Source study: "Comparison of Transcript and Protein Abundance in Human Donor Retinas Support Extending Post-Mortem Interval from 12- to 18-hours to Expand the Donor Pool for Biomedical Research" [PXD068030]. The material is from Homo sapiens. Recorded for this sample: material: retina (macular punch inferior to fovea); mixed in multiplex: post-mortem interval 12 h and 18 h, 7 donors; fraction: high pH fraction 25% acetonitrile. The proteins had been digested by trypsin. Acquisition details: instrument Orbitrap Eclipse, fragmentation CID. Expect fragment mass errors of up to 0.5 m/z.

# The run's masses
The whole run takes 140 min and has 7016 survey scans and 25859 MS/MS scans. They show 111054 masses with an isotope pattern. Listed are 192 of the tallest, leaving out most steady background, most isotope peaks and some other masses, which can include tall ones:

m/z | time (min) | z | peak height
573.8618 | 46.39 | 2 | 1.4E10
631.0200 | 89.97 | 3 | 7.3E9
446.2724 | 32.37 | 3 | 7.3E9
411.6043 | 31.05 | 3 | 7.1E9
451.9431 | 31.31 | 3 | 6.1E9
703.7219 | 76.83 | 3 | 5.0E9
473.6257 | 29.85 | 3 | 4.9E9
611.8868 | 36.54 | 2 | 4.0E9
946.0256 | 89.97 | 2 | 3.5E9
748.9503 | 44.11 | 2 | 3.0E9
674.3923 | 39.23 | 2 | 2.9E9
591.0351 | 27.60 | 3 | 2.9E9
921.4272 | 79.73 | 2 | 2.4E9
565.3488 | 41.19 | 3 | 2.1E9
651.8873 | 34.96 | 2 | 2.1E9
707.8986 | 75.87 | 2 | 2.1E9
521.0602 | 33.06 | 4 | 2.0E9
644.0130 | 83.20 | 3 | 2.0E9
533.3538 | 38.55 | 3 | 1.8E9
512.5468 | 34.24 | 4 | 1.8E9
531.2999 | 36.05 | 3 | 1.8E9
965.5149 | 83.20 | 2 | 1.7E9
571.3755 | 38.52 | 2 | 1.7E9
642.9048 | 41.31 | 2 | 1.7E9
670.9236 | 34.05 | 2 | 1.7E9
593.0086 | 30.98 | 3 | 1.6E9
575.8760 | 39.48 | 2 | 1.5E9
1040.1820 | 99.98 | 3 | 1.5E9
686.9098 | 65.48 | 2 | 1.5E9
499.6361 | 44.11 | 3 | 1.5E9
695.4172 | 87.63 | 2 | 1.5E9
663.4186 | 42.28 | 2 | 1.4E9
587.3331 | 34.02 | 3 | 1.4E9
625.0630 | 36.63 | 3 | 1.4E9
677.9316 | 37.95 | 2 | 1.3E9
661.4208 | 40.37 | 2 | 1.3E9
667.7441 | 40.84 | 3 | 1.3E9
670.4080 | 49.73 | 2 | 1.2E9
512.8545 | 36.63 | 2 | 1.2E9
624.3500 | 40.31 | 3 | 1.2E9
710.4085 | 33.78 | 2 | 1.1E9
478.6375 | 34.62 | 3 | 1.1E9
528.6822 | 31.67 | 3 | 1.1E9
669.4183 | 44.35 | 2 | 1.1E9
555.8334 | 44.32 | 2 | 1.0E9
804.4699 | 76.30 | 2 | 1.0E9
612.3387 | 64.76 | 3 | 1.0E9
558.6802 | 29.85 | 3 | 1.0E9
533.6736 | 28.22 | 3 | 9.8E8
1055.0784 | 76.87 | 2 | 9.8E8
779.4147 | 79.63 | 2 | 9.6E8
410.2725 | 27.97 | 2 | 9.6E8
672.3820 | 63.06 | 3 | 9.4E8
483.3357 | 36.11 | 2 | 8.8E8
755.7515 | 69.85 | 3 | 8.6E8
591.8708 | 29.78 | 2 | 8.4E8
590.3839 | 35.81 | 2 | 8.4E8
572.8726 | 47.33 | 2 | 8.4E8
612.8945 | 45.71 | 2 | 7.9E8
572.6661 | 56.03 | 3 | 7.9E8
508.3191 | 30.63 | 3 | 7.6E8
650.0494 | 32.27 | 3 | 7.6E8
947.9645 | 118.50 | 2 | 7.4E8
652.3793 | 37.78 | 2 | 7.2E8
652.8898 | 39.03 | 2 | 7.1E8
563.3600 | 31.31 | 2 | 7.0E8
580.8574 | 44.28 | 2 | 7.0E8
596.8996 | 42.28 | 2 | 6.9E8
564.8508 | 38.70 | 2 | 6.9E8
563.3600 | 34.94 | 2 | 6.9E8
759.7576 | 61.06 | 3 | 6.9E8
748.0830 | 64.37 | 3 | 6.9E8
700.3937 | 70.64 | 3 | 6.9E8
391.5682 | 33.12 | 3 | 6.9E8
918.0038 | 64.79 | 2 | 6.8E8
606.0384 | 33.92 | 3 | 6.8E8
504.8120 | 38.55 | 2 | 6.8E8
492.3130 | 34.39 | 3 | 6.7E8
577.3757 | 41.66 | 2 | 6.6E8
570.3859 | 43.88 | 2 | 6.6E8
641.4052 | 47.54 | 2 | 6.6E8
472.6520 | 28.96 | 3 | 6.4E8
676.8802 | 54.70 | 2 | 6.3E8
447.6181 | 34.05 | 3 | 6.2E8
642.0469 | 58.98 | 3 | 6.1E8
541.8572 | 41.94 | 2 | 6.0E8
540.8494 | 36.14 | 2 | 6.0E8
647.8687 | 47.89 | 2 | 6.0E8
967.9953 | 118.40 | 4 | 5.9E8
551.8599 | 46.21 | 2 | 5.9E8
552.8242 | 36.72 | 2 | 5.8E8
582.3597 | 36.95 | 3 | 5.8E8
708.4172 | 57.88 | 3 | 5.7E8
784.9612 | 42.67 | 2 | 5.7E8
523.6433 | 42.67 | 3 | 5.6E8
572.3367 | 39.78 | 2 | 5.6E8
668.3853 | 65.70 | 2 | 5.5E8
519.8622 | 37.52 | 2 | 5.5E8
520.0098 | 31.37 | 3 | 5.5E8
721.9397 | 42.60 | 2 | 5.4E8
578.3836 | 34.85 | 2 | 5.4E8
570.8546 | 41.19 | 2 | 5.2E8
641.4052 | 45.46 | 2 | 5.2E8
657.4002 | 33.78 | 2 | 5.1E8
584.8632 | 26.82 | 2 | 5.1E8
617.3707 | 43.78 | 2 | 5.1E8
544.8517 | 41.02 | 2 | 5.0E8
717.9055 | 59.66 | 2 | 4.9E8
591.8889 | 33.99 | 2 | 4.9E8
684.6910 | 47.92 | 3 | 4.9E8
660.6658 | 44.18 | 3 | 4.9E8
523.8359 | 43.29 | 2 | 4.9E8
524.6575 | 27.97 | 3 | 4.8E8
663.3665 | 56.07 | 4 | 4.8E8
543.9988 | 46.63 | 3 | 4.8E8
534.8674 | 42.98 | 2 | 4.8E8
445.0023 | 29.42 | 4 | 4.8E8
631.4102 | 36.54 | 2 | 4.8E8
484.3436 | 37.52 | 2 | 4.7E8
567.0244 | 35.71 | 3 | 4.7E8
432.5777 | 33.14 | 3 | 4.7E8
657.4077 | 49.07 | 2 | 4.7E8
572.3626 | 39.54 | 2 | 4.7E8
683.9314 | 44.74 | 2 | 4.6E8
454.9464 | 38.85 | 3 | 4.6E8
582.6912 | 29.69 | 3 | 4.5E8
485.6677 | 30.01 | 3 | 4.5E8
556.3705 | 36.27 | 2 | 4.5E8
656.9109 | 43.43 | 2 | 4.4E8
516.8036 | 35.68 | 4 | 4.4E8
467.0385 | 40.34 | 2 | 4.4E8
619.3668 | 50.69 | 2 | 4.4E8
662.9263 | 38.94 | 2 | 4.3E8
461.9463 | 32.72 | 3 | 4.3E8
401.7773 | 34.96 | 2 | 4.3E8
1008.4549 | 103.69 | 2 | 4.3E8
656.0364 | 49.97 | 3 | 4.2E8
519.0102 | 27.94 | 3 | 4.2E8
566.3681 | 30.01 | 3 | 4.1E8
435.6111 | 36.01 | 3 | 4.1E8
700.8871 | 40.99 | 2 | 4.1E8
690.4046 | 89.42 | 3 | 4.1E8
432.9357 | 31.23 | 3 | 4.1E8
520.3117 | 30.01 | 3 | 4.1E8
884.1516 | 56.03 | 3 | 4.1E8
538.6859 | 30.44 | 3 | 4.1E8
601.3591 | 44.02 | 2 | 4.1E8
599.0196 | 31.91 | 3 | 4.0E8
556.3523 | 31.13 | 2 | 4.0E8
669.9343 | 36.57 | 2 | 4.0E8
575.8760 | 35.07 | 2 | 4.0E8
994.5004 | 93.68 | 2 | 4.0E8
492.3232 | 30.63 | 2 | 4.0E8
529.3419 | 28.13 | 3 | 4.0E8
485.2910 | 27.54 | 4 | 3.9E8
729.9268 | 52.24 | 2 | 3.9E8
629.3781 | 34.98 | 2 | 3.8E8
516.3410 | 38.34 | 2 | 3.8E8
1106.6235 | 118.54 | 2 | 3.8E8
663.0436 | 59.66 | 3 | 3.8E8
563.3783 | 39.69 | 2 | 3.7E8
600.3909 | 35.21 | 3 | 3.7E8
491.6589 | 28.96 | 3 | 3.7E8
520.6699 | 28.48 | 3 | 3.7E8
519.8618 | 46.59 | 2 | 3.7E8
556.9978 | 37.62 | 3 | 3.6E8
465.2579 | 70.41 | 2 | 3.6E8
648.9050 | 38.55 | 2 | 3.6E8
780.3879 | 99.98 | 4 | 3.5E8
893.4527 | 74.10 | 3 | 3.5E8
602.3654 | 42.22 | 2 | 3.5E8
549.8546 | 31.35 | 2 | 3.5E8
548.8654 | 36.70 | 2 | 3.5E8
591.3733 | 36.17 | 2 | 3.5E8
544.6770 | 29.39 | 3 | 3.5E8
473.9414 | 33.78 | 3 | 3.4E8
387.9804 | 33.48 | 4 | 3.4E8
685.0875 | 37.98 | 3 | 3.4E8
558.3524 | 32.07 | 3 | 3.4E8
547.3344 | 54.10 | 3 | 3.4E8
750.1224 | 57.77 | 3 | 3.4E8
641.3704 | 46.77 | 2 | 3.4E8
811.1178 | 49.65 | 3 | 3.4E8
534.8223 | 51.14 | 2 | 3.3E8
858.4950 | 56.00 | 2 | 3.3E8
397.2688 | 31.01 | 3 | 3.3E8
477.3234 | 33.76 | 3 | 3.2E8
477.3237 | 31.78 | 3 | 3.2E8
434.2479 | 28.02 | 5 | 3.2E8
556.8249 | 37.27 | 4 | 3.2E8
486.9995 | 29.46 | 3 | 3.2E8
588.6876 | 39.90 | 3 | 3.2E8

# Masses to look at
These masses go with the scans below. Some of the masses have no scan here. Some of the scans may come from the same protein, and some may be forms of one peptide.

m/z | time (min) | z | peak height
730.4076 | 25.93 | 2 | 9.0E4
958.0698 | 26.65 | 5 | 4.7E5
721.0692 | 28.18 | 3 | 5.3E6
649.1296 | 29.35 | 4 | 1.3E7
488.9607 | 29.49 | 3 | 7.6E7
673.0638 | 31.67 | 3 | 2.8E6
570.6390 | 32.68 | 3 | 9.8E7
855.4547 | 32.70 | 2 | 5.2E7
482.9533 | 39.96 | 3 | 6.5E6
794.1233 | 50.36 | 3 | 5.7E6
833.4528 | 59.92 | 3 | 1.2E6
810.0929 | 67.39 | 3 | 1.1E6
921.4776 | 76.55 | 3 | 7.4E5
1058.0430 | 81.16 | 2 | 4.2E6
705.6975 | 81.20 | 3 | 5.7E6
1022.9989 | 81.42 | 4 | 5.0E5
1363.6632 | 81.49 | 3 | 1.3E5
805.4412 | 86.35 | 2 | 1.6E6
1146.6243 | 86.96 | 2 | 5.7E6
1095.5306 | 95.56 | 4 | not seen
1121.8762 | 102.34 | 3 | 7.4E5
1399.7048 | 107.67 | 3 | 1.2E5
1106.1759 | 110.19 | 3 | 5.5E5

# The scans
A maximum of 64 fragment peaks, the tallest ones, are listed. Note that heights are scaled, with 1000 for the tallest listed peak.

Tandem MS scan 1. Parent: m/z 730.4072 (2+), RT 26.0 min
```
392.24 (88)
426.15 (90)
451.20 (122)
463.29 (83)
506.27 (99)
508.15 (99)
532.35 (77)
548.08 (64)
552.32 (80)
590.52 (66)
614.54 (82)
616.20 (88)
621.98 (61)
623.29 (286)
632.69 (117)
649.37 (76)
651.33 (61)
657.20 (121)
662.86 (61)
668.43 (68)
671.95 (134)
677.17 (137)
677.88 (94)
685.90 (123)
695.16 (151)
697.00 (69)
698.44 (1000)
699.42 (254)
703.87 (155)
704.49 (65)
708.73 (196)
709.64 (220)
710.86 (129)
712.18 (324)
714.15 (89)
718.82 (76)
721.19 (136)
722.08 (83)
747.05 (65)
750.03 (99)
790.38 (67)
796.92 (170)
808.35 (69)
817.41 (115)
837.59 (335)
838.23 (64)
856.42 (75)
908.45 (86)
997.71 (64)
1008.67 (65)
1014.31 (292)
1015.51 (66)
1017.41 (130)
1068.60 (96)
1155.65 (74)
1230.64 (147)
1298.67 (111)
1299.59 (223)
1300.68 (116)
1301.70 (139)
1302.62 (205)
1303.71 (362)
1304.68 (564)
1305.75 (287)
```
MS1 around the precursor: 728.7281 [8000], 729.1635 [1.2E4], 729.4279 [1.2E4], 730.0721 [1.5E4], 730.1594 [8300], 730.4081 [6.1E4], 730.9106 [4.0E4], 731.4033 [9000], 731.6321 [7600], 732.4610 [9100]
Leading candidate: (+304.21)-SAC(+57.02)PSTTK(+304.21) - 60%
From: Isoform 4 of Microtubule-associated protein 2 (MAP2, P11137-4), if the peptide is right
Peak labels: b1 (392.24) | y1 (451.20) | b2 (463.29) | y2 (552.32) | b3 (623.29) | precursor-H2O^2+ (721.19) | b5-NH3 (790.38) | y5 (837.59) | b6 (908.45) | y7 (1068.60)

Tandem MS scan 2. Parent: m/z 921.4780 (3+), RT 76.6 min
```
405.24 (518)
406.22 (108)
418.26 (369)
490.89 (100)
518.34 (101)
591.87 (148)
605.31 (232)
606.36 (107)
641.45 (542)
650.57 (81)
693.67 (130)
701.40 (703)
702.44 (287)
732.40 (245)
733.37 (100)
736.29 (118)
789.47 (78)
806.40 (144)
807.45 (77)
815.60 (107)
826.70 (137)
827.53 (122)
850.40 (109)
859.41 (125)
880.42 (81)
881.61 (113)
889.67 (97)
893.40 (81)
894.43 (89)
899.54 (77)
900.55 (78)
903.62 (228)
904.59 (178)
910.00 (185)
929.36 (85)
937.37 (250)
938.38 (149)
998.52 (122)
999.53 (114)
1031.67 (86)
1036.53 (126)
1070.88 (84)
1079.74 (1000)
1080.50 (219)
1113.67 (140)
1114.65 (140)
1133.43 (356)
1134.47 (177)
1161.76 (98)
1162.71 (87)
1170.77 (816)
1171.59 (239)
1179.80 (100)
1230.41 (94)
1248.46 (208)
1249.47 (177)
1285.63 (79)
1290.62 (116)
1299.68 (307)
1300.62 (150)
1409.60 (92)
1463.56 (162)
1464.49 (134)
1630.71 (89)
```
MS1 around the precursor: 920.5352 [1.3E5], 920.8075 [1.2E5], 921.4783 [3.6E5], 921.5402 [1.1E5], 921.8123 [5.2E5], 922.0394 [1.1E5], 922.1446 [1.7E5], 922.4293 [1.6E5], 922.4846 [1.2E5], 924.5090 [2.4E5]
Leading candidate: (+304.21)-LPSVPTVDSVSQDPVSNMSITER - 99%
From: Lipopolysaccharide-responsive and beige-like anchor protein (LRBA, P50851)
Peak labels: y3 (405.24) | y3 iso1 (406.22) | b1 (418.26) | y4 (518.34) | y5 (605.31) | y5 iso1 (606.36) | b4 (701.40) | b4 iso1 (702.44) | y13^2+ (732.40) | y6 (736.29) | b13-H2O^2+ (806.40) | b13^2+ (815.60) | y7 (850.40) | b6 (899.54) | y8 (937.37) | y8 iso1 (938.38) | b7 (998.52) | y19^2+ (1031.67) | y9 (1036.53) | b18^2+ (1079.74) | b8 (1113.67) | y10 (1133.43) | y10 iso1 (1134.47) | b20-H2O^2+ (1170.77) | b20^2+ (1179.80) | b21^2+ (1230.41) | y11 (1248.46) | y11 iso1 (1249.47) | b22-H2O^2+ (1285.63) | b10 (1299.68) | b10 iso1 (1300.62) | y13 (1463.56) | y13 iso1 (1464.49)

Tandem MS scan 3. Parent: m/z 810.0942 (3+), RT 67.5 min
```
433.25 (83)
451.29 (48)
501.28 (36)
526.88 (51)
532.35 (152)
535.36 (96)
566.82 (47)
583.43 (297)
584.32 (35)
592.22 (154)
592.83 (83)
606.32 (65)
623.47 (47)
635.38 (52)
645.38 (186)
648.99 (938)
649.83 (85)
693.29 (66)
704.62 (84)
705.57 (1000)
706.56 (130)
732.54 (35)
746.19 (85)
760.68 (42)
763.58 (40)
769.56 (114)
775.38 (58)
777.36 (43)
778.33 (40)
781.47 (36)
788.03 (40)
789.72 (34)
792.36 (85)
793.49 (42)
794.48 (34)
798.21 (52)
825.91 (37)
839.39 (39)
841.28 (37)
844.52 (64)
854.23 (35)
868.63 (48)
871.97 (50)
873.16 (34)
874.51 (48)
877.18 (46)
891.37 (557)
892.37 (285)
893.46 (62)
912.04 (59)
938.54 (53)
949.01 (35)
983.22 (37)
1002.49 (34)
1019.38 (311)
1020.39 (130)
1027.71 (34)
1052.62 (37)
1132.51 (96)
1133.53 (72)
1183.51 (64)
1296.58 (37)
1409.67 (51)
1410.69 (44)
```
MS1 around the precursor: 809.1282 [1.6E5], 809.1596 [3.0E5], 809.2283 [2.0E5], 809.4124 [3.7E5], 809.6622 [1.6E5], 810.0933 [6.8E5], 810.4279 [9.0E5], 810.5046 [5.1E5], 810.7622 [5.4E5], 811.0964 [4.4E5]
Leading candidate: (+304.21)-R(+0.98)ATFSDSLLIQPTSAGSTDR - 85%
From: Isoform 4 of Microtubule-associated protein 2 (MAP2, P11137-4)
Peak labels: y5 (535.36) | y11^2+ (566.82) | b8-H2O^2+ (583.43) | b8^2+ (592.22) | y12^2+ (623.47) | b9^2+ (648.99) | y7 (693.29) | b10^2+ (705.57) | b11^2+ (769.56) | y8-NH3 (777.36) | b4 (781.47) | y9 (891.37) | y9 iso1 (892.37) | b14^2+ (912.04) | y10 (1019.38) | y10 iso1 (1020.39) | y11 (1132.51) | y11 iso1 (1133.53) | b8 (1183.51) | b9 (1296.58) | b10 (1409.67) | b10 iso1 (1410.69)

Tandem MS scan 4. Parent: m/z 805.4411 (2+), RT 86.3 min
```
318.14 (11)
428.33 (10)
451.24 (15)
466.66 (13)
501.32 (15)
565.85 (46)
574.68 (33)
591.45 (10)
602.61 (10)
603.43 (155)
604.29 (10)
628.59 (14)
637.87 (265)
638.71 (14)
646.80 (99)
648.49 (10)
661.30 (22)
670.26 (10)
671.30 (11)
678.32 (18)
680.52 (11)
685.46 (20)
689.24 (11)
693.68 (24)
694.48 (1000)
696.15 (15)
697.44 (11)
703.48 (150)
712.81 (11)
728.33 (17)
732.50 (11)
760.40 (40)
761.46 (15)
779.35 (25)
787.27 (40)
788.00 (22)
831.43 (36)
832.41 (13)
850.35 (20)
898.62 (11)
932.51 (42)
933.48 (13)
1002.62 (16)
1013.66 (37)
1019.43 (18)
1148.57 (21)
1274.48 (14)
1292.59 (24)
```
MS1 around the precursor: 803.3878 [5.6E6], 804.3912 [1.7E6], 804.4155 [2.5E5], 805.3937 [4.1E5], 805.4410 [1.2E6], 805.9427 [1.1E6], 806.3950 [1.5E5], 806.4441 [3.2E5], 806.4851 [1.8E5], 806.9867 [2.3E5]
Leading candidate: (+304.21)-AATIVATSEGSLW - 90%
From: cAMP-dependent protein kinase type II-alpha regulatory subunit (PRKAR2A, P13861)
Peak labels: y2 (318.14) | b4 (661.30) | b5 (760.40) | b5 iso1 (761.46) | y7 (779.35) | b6 (831.43) | y8 (850.35) | b7 (932.51) | b7 iso1 (933.48) | b9 (1148.57) | b11 (1292.59)

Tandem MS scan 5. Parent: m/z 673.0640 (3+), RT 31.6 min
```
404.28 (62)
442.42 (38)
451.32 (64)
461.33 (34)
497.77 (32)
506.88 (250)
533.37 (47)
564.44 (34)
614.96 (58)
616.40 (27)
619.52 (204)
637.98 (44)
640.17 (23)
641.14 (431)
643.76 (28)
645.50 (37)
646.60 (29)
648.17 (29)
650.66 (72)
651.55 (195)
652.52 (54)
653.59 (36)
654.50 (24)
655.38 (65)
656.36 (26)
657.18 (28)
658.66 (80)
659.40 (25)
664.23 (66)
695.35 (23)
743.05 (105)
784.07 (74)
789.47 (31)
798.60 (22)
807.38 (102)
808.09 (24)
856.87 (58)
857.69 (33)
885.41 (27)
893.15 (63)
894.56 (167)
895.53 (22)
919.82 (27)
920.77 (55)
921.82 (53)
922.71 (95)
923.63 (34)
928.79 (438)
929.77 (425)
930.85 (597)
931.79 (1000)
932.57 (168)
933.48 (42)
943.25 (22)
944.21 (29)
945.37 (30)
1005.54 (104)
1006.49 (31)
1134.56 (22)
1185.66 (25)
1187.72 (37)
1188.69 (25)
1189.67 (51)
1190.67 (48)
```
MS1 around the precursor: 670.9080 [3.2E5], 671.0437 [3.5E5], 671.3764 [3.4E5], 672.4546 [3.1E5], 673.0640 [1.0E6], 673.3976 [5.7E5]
Leading candidate: (+304.21)-VEGQATDEK(+304.21)K(+304.21) - 99%
From: SWI/SNF complex subunit SMARCC2 (SMARCC2, Q8TAQ2)
Peak labels: b1 (404.28) | y1 (451.32) | y3^2+ (506.88) | b2 (533.37) | y5^2+ (614.96) | y8^2+ (743.05) | b9^2+ (784.07) | b5 (789.47) | y9^2+ (807.38) | b7 (1005.54) | b7 iso1 (1006.49) | b8 (1134.56)

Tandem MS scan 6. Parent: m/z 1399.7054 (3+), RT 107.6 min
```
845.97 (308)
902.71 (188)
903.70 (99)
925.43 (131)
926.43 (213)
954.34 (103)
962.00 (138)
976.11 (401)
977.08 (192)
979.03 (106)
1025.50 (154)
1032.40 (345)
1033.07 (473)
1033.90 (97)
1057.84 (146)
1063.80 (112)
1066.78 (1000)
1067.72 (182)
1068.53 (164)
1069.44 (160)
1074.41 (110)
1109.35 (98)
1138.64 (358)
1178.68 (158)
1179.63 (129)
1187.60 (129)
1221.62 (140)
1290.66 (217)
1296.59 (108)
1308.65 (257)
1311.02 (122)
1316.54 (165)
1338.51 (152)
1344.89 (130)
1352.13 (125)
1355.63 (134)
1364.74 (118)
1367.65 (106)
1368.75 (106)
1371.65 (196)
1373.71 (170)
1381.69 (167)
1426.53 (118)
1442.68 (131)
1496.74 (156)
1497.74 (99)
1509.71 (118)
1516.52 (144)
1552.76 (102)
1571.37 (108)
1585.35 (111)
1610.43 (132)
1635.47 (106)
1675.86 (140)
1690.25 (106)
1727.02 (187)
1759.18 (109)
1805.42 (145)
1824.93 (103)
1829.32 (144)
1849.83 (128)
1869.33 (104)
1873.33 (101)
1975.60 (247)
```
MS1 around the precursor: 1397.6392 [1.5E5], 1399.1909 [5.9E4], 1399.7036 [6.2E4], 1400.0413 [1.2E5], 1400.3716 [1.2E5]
Leading candidate: (+304.21)-LC(+57.02)SEMEELAEHGIFLPPNMQGLTDDQIEELK(+304.21) picked at isotope +2 - 85%
From: Cilia- and flagella-associated protein 298 (CFAP298, P57076)
Peak labels: b12^2+ (845.97) | b13^2+ (902.71) | b5 (925.43) | b14^2+ (976.11) | b15^2+ (1032.40) | y6 (1063.80) | y16^2+ (1066.78) | y7 (1178.68) | y7 iso1 (1179.63) | b8 (1296.59) | b20^2+ (1316.54) | b21^2+ (1344.89) | b9 (1367.65) | b9 iso1 (1368.75) | b10 (1496.74) | b10 iso1 (1497.74) | b24^2+ (1509.71) | y25^2+ (1571.37) | y12-NH3 (1675.86) | b30^2+ (1873.33)

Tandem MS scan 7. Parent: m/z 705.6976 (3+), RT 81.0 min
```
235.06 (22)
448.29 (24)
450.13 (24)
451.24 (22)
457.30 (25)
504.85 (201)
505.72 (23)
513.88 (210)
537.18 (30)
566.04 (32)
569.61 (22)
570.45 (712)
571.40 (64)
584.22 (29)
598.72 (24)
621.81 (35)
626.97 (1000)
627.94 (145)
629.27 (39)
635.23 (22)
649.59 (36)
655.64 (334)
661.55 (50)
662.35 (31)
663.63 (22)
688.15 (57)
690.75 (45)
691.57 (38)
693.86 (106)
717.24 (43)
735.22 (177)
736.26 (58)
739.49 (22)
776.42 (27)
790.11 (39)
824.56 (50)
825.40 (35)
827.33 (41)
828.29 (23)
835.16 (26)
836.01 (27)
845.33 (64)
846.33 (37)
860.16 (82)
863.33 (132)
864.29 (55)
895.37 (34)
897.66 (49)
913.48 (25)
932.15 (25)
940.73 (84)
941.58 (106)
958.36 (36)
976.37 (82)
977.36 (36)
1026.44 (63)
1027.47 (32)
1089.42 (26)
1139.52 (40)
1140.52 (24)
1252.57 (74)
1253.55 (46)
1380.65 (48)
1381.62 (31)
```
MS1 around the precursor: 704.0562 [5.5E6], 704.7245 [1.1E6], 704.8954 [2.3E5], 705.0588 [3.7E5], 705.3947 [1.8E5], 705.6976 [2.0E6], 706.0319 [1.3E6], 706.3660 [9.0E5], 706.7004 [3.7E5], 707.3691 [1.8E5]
Leading candidate: (+304.21)-ATFSDSLLIQPTSAGSTD - 90%
From: Isoform 4 of Microtubule-associated protein 2 (MAP2, P11137-4)
Peak labels: y2 (235.06) | y5 (450.13) | b7-H2O^2+ (504.85) | b7^2+ (513.88) | y6 (537.18) | b8^2+ (570.45) | b9^2+ (626.97) | y14-H2O^2+ (693.86) | y8-H2O (717.24) | y8 (735.22) | y8 iso1 (736.26) | b11^2+ (739.49) | b14-H2O^2+ (860.16) | y9 (863.33) | y9 iso1 (864.29) | b6-H2O (895.37) | b6 (913.48) | b16^2+ (940.73) | y10-H2O (958.36) | y10 (976.37) | y10 iso1 (977.36) | b7 (1026.44) | b7 iso1 (1027.47) | y11 (1089.42) | b8 (1139.52) | b8 iso1 (1140.52) | b9 (1252.57) | b9 iso1 (1253.55) | b10 (1380.65) | b10 iso1 (1381.62)

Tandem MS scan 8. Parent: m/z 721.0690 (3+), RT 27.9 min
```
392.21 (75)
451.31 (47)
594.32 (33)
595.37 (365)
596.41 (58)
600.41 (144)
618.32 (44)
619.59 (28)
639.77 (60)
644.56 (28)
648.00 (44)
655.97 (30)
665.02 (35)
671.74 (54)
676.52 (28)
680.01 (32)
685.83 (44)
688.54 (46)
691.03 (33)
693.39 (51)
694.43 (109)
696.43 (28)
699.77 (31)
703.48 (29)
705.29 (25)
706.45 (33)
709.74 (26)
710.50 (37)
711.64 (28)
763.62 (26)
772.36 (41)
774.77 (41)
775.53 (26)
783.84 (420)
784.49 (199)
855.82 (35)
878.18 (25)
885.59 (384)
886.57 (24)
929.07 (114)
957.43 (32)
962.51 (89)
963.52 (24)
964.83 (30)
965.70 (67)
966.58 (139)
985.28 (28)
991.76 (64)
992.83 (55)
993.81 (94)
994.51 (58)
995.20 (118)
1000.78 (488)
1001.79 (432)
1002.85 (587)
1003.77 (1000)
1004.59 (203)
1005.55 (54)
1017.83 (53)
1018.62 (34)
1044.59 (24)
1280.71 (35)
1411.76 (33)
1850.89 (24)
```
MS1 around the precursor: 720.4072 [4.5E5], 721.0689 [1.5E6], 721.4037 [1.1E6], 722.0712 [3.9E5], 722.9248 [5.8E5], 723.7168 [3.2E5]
Leading candidate: (+304.21)-SPENTEGK(+304.21)DGSK(+304.21) - 99%
From: High mobility group nucleosome-binding domain-containing protein 3 (HMGN3, Q15651)
Peak labels: b1 (392.21) | y1 (451.31) | y3 (595.37) | y3 iso1 (596.41) | y6^2+ or b3-H2O (600.41) | b3 (618.32) | y7^2+ (665.02) | y4-NH3 (693.39) | y8-H2O^2+ (706.45) | y4 (710.50) | y9^2+ (772.36) | b9^2+ (783.84) | y11^2+ (885.59) | b6 (962.51) | b6 iso1 (963.52) | y8-H2O (1411.76)

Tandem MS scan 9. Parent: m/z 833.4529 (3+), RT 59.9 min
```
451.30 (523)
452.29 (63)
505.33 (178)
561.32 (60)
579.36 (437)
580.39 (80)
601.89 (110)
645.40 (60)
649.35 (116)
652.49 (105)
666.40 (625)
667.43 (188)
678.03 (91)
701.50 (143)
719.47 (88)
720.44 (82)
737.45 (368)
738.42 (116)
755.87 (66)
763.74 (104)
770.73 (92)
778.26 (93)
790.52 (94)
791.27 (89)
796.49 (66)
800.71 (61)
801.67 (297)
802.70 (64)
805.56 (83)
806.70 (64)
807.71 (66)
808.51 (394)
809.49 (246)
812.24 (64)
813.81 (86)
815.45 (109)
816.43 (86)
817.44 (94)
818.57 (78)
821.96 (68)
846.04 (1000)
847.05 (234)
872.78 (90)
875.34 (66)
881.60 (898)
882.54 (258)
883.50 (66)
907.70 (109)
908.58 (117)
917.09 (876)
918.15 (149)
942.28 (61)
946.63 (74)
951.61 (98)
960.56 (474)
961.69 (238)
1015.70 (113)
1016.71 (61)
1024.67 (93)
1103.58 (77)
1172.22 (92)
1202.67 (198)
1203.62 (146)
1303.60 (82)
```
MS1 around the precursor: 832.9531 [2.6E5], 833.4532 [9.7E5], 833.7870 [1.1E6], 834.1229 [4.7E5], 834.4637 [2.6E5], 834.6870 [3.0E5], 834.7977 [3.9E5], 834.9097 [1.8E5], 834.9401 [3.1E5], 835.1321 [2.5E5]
Leading candidate: (+304.21)-SLPVDGTEVTC(+57.02)QVAASQK(+304.21) - 99%
From: Integrin alpha-2 (ITGA2, P17301)
Peak labels: y1 (451.30) | y1 iso1 (452.29) | b2 (505.33) | y2-H2O (561.32) | y2 (579.36) | y2 iso1 (580.39) | b9^2+ (601.89) | b10^2+ (652.49) | y3 (666.40) | y3 iso1 (667.43) | b4 (701.50) | y4-H2O (719.47) | y4 (737.45) | y4 iso1 (738.42) | y5-H2O (790.52) | b12^2+ (796.49) | y5 (808.51) | y5 iso1 (809.49) | y12^2+ (813.81) | b13^2+ (846.04) | b14^2+ (881.60) | b15^2+ (917.09) | a7 (946.63) | b16-H2O^2+ (951.61) | b16^2+ (960.56) | b17-H2O^2+ (1015.70) | b17^2+ (1024.67) | b8 (1103.58) | b9 (1202.67) | b9 iso1 (1203.62) | b10 (1303.60)

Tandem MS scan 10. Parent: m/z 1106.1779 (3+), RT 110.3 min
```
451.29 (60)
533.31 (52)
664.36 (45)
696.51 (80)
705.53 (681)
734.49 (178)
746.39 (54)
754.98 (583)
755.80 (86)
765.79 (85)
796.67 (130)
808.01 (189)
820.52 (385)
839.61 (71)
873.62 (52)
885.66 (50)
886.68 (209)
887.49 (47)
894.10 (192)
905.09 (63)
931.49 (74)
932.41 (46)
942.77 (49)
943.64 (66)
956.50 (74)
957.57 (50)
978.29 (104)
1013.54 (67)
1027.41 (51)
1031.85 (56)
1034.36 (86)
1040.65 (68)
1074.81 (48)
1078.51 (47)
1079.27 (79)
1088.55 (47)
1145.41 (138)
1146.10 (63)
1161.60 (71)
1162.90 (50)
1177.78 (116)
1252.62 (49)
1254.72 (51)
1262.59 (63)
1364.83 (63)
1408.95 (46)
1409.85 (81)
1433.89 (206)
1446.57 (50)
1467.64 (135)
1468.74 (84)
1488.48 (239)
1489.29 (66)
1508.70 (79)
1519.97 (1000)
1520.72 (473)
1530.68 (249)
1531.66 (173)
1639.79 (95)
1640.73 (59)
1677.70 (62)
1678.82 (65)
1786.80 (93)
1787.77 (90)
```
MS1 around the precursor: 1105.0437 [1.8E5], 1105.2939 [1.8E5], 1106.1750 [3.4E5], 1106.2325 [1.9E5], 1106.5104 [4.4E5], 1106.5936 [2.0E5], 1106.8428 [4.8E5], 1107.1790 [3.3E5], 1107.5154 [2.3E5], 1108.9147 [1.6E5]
Leading candidate: (+304.21)-DEDAENLGNFVMFPANGNIDLM(+15.99)YFPY - 80%; (+304.21)-DEDAENLGNFVMFP(+15.99)ANGNIDLMYFPY - 10%
Positional isomers that this scan does not fully resolve.
From: Sodium/potassium-transporting ATPase subunit beta-2 (ATP1B2, P14415)
Peak labels, assuming the first: b3 (664.36) | b10^2+ (705.53) | b11^2+ (754.98) | b12^2+ (820.52) | b13^2+ (894.10) | b15^2+ or b6 (978.29) | b9 (1262.59) | b22^2+ (1364.83) | b11 (1508.70) | b24^2+ (1519.97) | y13 (1530.68) | y13 iso1 (1531.66) | b12 (1639.79) | b12 iso1 (1640.73) | y14 (1677.70) | y14 iso1 (1678.82) | b13 (1786.80) | b13 iso1 (1787.77)

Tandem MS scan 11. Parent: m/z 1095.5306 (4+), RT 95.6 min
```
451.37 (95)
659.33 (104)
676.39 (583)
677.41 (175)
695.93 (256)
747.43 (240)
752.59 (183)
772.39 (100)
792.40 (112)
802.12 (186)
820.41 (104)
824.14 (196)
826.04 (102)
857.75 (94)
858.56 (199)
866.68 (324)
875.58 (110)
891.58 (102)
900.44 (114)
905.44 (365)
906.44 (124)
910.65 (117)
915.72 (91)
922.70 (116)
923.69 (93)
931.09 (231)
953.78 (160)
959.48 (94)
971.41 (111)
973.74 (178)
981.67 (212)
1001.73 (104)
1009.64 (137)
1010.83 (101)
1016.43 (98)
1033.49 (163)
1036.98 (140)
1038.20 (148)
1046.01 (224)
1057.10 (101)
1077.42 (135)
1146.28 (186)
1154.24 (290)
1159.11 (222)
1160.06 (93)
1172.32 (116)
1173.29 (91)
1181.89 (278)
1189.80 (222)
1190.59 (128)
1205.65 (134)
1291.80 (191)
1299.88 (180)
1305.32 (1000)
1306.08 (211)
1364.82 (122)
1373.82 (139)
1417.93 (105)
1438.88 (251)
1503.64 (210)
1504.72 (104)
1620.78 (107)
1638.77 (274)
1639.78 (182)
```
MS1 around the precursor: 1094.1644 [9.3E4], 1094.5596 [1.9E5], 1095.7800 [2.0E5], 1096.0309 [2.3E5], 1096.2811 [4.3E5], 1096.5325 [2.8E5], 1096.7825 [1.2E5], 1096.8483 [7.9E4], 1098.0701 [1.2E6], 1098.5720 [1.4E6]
Leading candidate: (+304.21)-NEEDIGAGDQGLMFGYATDETEEC(+57.02)M(+15.99)PLTIVLAHK(+304.21) - 95%
From: S-adenosylmethionine synthase isoform type-2 (MAT2A, P31153)
Peak labels: y1 (451.37) | y3 (659.33) | y4 (772.39) | b4 (792.40) | y11^2+ (802.12) | y12^2+ or y20^3+ (866.68) | b5 (905.44) | b5 iso1 (906.44) | y13^2+ (931.09) | y14^2+ (981.67) | y24^3+ or b7-NH3 (1016.43) | b7 (1033.49) | b17^2+ (1036.98) | y15^2+ (1046.01) | y17^2+ (1154.24) | y29^3+ (1159.11) | y18^2+ (1189.80) | b9 (1205.65) | y20^2+ (1299.88) | y22^2+ (1438.88) | b12 (1503.64) | b12 iso1 (1504.72) | b27-H2O^2+ (1638.77)

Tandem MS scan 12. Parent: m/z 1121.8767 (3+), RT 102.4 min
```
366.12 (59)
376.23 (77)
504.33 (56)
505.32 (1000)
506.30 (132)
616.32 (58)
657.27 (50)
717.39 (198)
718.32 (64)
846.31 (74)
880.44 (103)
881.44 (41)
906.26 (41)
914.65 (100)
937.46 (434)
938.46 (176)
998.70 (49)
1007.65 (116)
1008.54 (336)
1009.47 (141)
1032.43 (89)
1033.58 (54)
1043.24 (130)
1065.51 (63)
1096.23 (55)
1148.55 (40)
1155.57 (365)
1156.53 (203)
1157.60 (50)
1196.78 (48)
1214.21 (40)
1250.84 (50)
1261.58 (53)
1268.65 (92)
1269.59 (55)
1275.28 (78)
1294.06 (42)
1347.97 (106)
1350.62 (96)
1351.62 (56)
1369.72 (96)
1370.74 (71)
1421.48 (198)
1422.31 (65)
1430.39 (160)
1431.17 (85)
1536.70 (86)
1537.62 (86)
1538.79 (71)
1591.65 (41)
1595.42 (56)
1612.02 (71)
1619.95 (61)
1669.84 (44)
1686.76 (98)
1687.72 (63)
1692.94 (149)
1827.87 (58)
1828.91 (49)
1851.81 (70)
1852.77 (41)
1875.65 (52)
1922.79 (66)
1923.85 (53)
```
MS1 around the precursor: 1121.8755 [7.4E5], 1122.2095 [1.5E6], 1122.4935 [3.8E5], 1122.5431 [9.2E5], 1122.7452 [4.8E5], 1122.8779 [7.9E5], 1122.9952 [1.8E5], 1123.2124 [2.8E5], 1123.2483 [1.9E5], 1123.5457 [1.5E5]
Leading candidate: (+304.21)-AEPPQC(+47.98)TSLAWSADGQTLFAGYTDNLVR - 80%
From: Small ribosomal subunit protein RACK1 (RACK1, P63244), if the peptide is right
Peak labels: b1 (376.23) | b2 (505.32) | b2 iso1 (506.30) | y5 (616.32) | y6 (717.39) | y6 iso1 (718.32) | y7 (880.44) | y7 iso1 (881.44) | y17^2+ (914.65) | y8 (937.46) | y8 iso1 (938.46) | y18^2+ (1007.65) | y9 (1008.54) | y9 iso1 (1009.47) | y19^2+ (1043.24) | b18-H2O^2+ (1096.23) | b8-H2O (1148.55) | y10 (1155.57) | y10 iso1 (1156.53) | b20^2+ (1214.21) | b9-H2O (1261.58) | y11 (1268.65) | y11 iso1 (1269.59) | b10 (1350.62) | y12 (1369.72) | y12 iso1 (1370.74) | y26-H2O^2+ or y26-NH3^2+ (1421.48) | y26^2+ (1430.39) | b11 (1536.70) | b11 iso1 (1537.62) | b27^2+ (1595.42) | y15 (1669.84) | y17 (1827.87) | y17 iso1 (1828.91)

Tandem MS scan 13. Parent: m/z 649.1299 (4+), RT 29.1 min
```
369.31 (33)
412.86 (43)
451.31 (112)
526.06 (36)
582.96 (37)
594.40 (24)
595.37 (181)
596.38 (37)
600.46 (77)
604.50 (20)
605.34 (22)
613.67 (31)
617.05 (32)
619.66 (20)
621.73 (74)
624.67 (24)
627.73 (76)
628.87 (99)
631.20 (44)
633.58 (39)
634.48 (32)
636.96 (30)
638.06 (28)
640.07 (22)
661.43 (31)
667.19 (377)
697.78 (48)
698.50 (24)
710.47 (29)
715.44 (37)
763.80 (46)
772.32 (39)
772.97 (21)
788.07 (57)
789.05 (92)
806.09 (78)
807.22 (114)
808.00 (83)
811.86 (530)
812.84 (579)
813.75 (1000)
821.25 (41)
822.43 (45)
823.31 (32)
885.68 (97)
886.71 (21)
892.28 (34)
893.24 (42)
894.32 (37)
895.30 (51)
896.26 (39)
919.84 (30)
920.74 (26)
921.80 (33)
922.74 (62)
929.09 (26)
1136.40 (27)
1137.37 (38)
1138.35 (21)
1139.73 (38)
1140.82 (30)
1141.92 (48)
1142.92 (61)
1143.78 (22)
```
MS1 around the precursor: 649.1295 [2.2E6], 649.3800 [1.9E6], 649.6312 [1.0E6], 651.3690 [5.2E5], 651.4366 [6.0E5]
Relative to scan 8, this peptide measures about 432.31 Da heavier. Shared peaks include scan 8's y1, y3, y4 and y11^2+.
Leading candidate: (+304.21)-K(+304.21)SPENTEGK(+304.21)DGSK(+304.21) - 99%
From: High mobility group nucleosome-binding domain-containing protein 3 (HMGN3, Q15651)
Peak labels: y1 (451.31) | y3 (595.37) | y3 iso1 (596.38) | y6^2+ (600.46) | b9^3+ (628.87) | b10^3+ (667.19) | y4 (710.47) | y11^2+ (885.68) | y12^2+ (929.09)

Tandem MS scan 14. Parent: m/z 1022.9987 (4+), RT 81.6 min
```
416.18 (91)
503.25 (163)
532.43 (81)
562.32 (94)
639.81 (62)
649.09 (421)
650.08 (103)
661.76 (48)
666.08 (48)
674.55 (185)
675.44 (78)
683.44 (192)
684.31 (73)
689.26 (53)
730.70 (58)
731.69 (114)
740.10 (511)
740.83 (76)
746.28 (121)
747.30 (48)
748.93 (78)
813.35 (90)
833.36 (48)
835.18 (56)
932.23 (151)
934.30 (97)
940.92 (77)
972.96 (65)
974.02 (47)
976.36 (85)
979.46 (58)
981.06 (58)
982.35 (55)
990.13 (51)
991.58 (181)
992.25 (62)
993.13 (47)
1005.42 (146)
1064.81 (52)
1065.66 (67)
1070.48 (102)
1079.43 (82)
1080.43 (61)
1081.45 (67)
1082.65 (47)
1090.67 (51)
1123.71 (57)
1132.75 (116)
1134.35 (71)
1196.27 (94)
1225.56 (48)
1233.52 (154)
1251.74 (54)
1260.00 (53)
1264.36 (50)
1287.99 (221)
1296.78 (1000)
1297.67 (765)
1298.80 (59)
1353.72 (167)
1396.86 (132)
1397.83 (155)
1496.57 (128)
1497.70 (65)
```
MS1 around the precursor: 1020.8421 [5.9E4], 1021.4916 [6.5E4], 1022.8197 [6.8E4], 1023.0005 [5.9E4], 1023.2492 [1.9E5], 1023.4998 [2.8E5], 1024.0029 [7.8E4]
Leading candidate: (+304.21)-SAVSPSTFNTSIPTNAVSVVSSVDSAQASDMGGESPGSR picked at isotope +1 - 90%
From: Lipopolysaccharide-responsive and beige-like anchor protein (LRBA, P50851)
Peak labels: y4 (416.18) | y5 (503.25) | b3 (562.32) | b4 or b10^2+ (649.09) | y7 (689.26) | y8 (746.28) | y8 iso1 (747.30) | b6 (833.36) | b7 (934.30) | y10 (992.25) | y10 iso1 (993.13) | y11 (1079.43) | y11 iso1 (1080.43) | b8 (1081.45) | b8 iso1 (1082.65) | b20-H2O^2+ (1123.71) | b20^2+ (1132.75) | y27-NH3^2+ or y27-H2O^2+ (1287.99) | y27^2+ (1296.78) | y29^2+ or b26-H2O^2+ (1396.86) | b12 or b28-H2O^2+ (1496.57)

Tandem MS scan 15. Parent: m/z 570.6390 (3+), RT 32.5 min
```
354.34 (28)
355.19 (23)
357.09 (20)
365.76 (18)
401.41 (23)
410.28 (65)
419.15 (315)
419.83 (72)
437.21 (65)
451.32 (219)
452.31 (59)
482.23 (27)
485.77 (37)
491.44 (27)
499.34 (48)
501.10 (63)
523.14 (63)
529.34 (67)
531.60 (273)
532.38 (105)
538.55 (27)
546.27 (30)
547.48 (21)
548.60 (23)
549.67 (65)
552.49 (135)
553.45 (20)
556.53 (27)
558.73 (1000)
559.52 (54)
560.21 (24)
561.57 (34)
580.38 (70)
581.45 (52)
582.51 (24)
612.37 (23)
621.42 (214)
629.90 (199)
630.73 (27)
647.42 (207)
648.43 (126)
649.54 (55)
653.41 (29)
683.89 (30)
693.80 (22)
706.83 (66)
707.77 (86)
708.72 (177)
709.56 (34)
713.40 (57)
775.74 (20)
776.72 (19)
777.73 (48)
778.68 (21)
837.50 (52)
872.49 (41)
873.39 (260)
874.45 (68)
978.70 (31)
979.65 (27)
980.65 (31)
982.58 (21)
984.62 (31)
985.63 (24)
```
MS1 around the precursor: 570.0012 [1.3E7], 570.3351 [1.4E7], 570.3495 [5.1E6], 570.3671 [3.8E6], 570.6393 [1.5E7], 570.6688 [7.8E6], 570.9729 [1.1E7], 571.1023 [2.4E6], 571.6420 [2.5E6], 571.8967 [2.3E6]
Leading candidate: (+304.21)-YSSAC(+57.02)PSTTK(+304.21) - 99%
From: Isoform 4 of Microtubule-associated protein 2 (MAP2, P11137-4)
Peak labels: y5^2+ (419.15) | y1 (451.32) | y1 iso1 (452.31) | y2 (552.49) | y2 iso1 (553.45) | b9-H2O^2+ (621.42) | y3 (653.41) | b4 (713.40) | y5 (837.50) | b5 (873.39) | b5 iso1 (874.45)

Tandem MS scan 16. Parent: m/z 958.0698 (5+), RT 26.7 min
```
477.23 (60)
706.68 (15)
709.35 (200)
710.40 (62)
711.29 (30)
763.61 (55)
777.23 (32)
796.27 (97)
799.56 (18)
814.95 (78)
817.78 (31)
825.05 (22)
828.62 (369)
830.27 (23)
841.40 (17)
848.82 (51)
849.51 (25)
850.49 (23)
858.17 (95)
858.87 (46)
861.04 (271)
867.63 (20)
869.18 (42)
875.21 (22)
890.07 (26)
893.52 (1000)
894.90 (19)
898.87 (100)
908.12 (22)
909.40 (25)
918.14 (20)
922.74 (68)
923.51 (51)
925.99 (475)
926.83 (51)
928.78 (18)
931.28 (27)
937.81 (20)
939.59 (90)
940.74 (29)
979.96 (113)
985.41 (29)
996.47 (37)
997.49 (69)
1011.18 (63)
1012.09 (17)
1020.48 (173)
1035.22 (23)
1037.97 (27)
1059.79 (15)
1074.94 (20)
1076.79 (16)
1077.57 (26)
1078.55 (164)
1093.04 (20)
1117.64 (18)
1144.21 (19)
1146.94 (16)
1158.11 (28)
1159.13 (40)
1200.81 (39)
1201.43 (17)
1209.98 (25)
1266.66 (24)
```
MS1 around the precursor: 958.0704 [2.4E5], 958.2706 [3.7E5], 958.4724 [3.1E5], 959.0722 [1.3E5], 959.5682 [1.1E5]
Leading candidate: unknown

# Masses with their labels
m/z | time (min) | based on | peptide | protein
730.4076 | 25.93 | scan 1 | (+304.21)-SAC(+57.02)PSTTK(+304.21) (uncertain) | MAP2, if the peptide is right
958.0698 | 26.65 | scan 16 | unassigned | -
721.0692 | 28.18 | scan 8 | (+304.21)-SPENTEGK(+304.21)DGSK(+304.21) | HMGN3
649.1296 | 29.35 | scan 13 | (+304.21)-K(+304.21)SPENTEGK(+304.21)DGSK(+304.21) | HMGN3
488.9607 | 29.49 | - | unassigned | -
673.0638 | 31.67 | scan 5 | (+304.21)-VEGQATDEK(+304.21)K(+304.21) | SMARCC2
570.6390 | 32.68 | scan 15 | (+304.21)-YSSAC(+57.02)PSTTK(+304.21) | MAP2
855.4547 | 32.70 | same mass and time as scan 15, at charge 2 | (+304.21)-YSSAC(+57.02)PSTTK(+304.21) | MAP2
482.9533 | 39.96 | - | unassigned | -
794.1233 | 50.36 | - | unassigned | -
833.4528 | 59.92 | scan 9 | (+304.21)-SLPVDGTEVTC(+57.02)QVAASQK(+304.21) | ITGA2
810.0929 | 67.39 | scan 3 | (+304.21)-R(+0.98)ATFSDSLLIQPTSAGSTDR | MAP2
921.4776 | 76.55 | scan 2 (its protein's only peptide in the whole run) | (+304.21)-LPSVPTVDSVSQDPVSNMSITER | LRBA (rests on one peptide)
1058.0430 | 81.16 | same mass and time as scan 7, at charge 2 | (+304.21)-ATFSDSLLIQPTSAGSTD | MAP2
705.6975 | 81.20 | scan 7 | (+304.21)-ATFSDSLLIQPTSAGSTD | MAP2
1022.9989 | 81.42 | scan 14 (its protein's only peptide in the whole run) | (+304.21)-SAVSPSTFNTSIPTNAVSVVSSVDSAQASDMGGESPGSR picked at isotope +1 | LRBA (rests on one peptide)
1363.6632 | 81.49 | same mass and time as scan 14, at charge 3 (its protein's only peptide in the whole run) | (+304.21)-SAVSPSTFNTSIPTNAVSVVSSVDSAQASDMGGESPGSR picked at isotope +1 | LRBA (rests on one peptide)
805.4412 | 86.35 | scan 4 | (+304.21)-AATIVATSEGSLW | PRKAR2A
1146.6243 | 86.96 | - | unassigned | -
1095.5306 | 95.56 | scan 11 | (+304.21)-NEEDIGAGDQGLMFGYATDETEEC(+57.02)M(+15.99)PLTIVLAHK(+304.21) | MAT2A
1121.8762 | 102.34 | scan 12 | (+304.21)-AEPPQC(+47.98)TSLAWSADGQTLFAGYTDNLVR (uncertain) | RACK1, if the peptide is right
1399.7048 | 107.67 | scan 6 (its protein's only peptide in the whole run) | (+304.21)-LC(+57.02)SEMEELAEHGIFLPPNMQGLTDDQIEELK(+304.21) picked at isotope +2 | CFAP298 (rests on one peptide)
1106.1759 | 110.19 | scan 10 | (+304.21)-DEDAENLGNFVMFPANGNIDLM(+15.99)YFPY (site uncertain) | ATP1B2

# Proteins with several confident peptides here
- Scans 2 and 14: 2 peptides of Lipopolysaccharide-responsive and beige-like anchor protein (LRBA, P50851). These scans cover residues 1733-1771 and 1777-1799 of its 2863 residues.
- Scans 3, 7 and 15: 3 peptides of Isoform 4 of Microtubule-associated protein 2 (MAP2, P11137-4). These scans cover residues 191-220 of its 559 residues. Scan 1 may belong here too.
- Scans 8 and 13: 2 peptides of High mobility group nucleosome-binding domain-containing protein 3 (HMGN3, Q15651). These scans cover residues 5-17 of its 99 residues.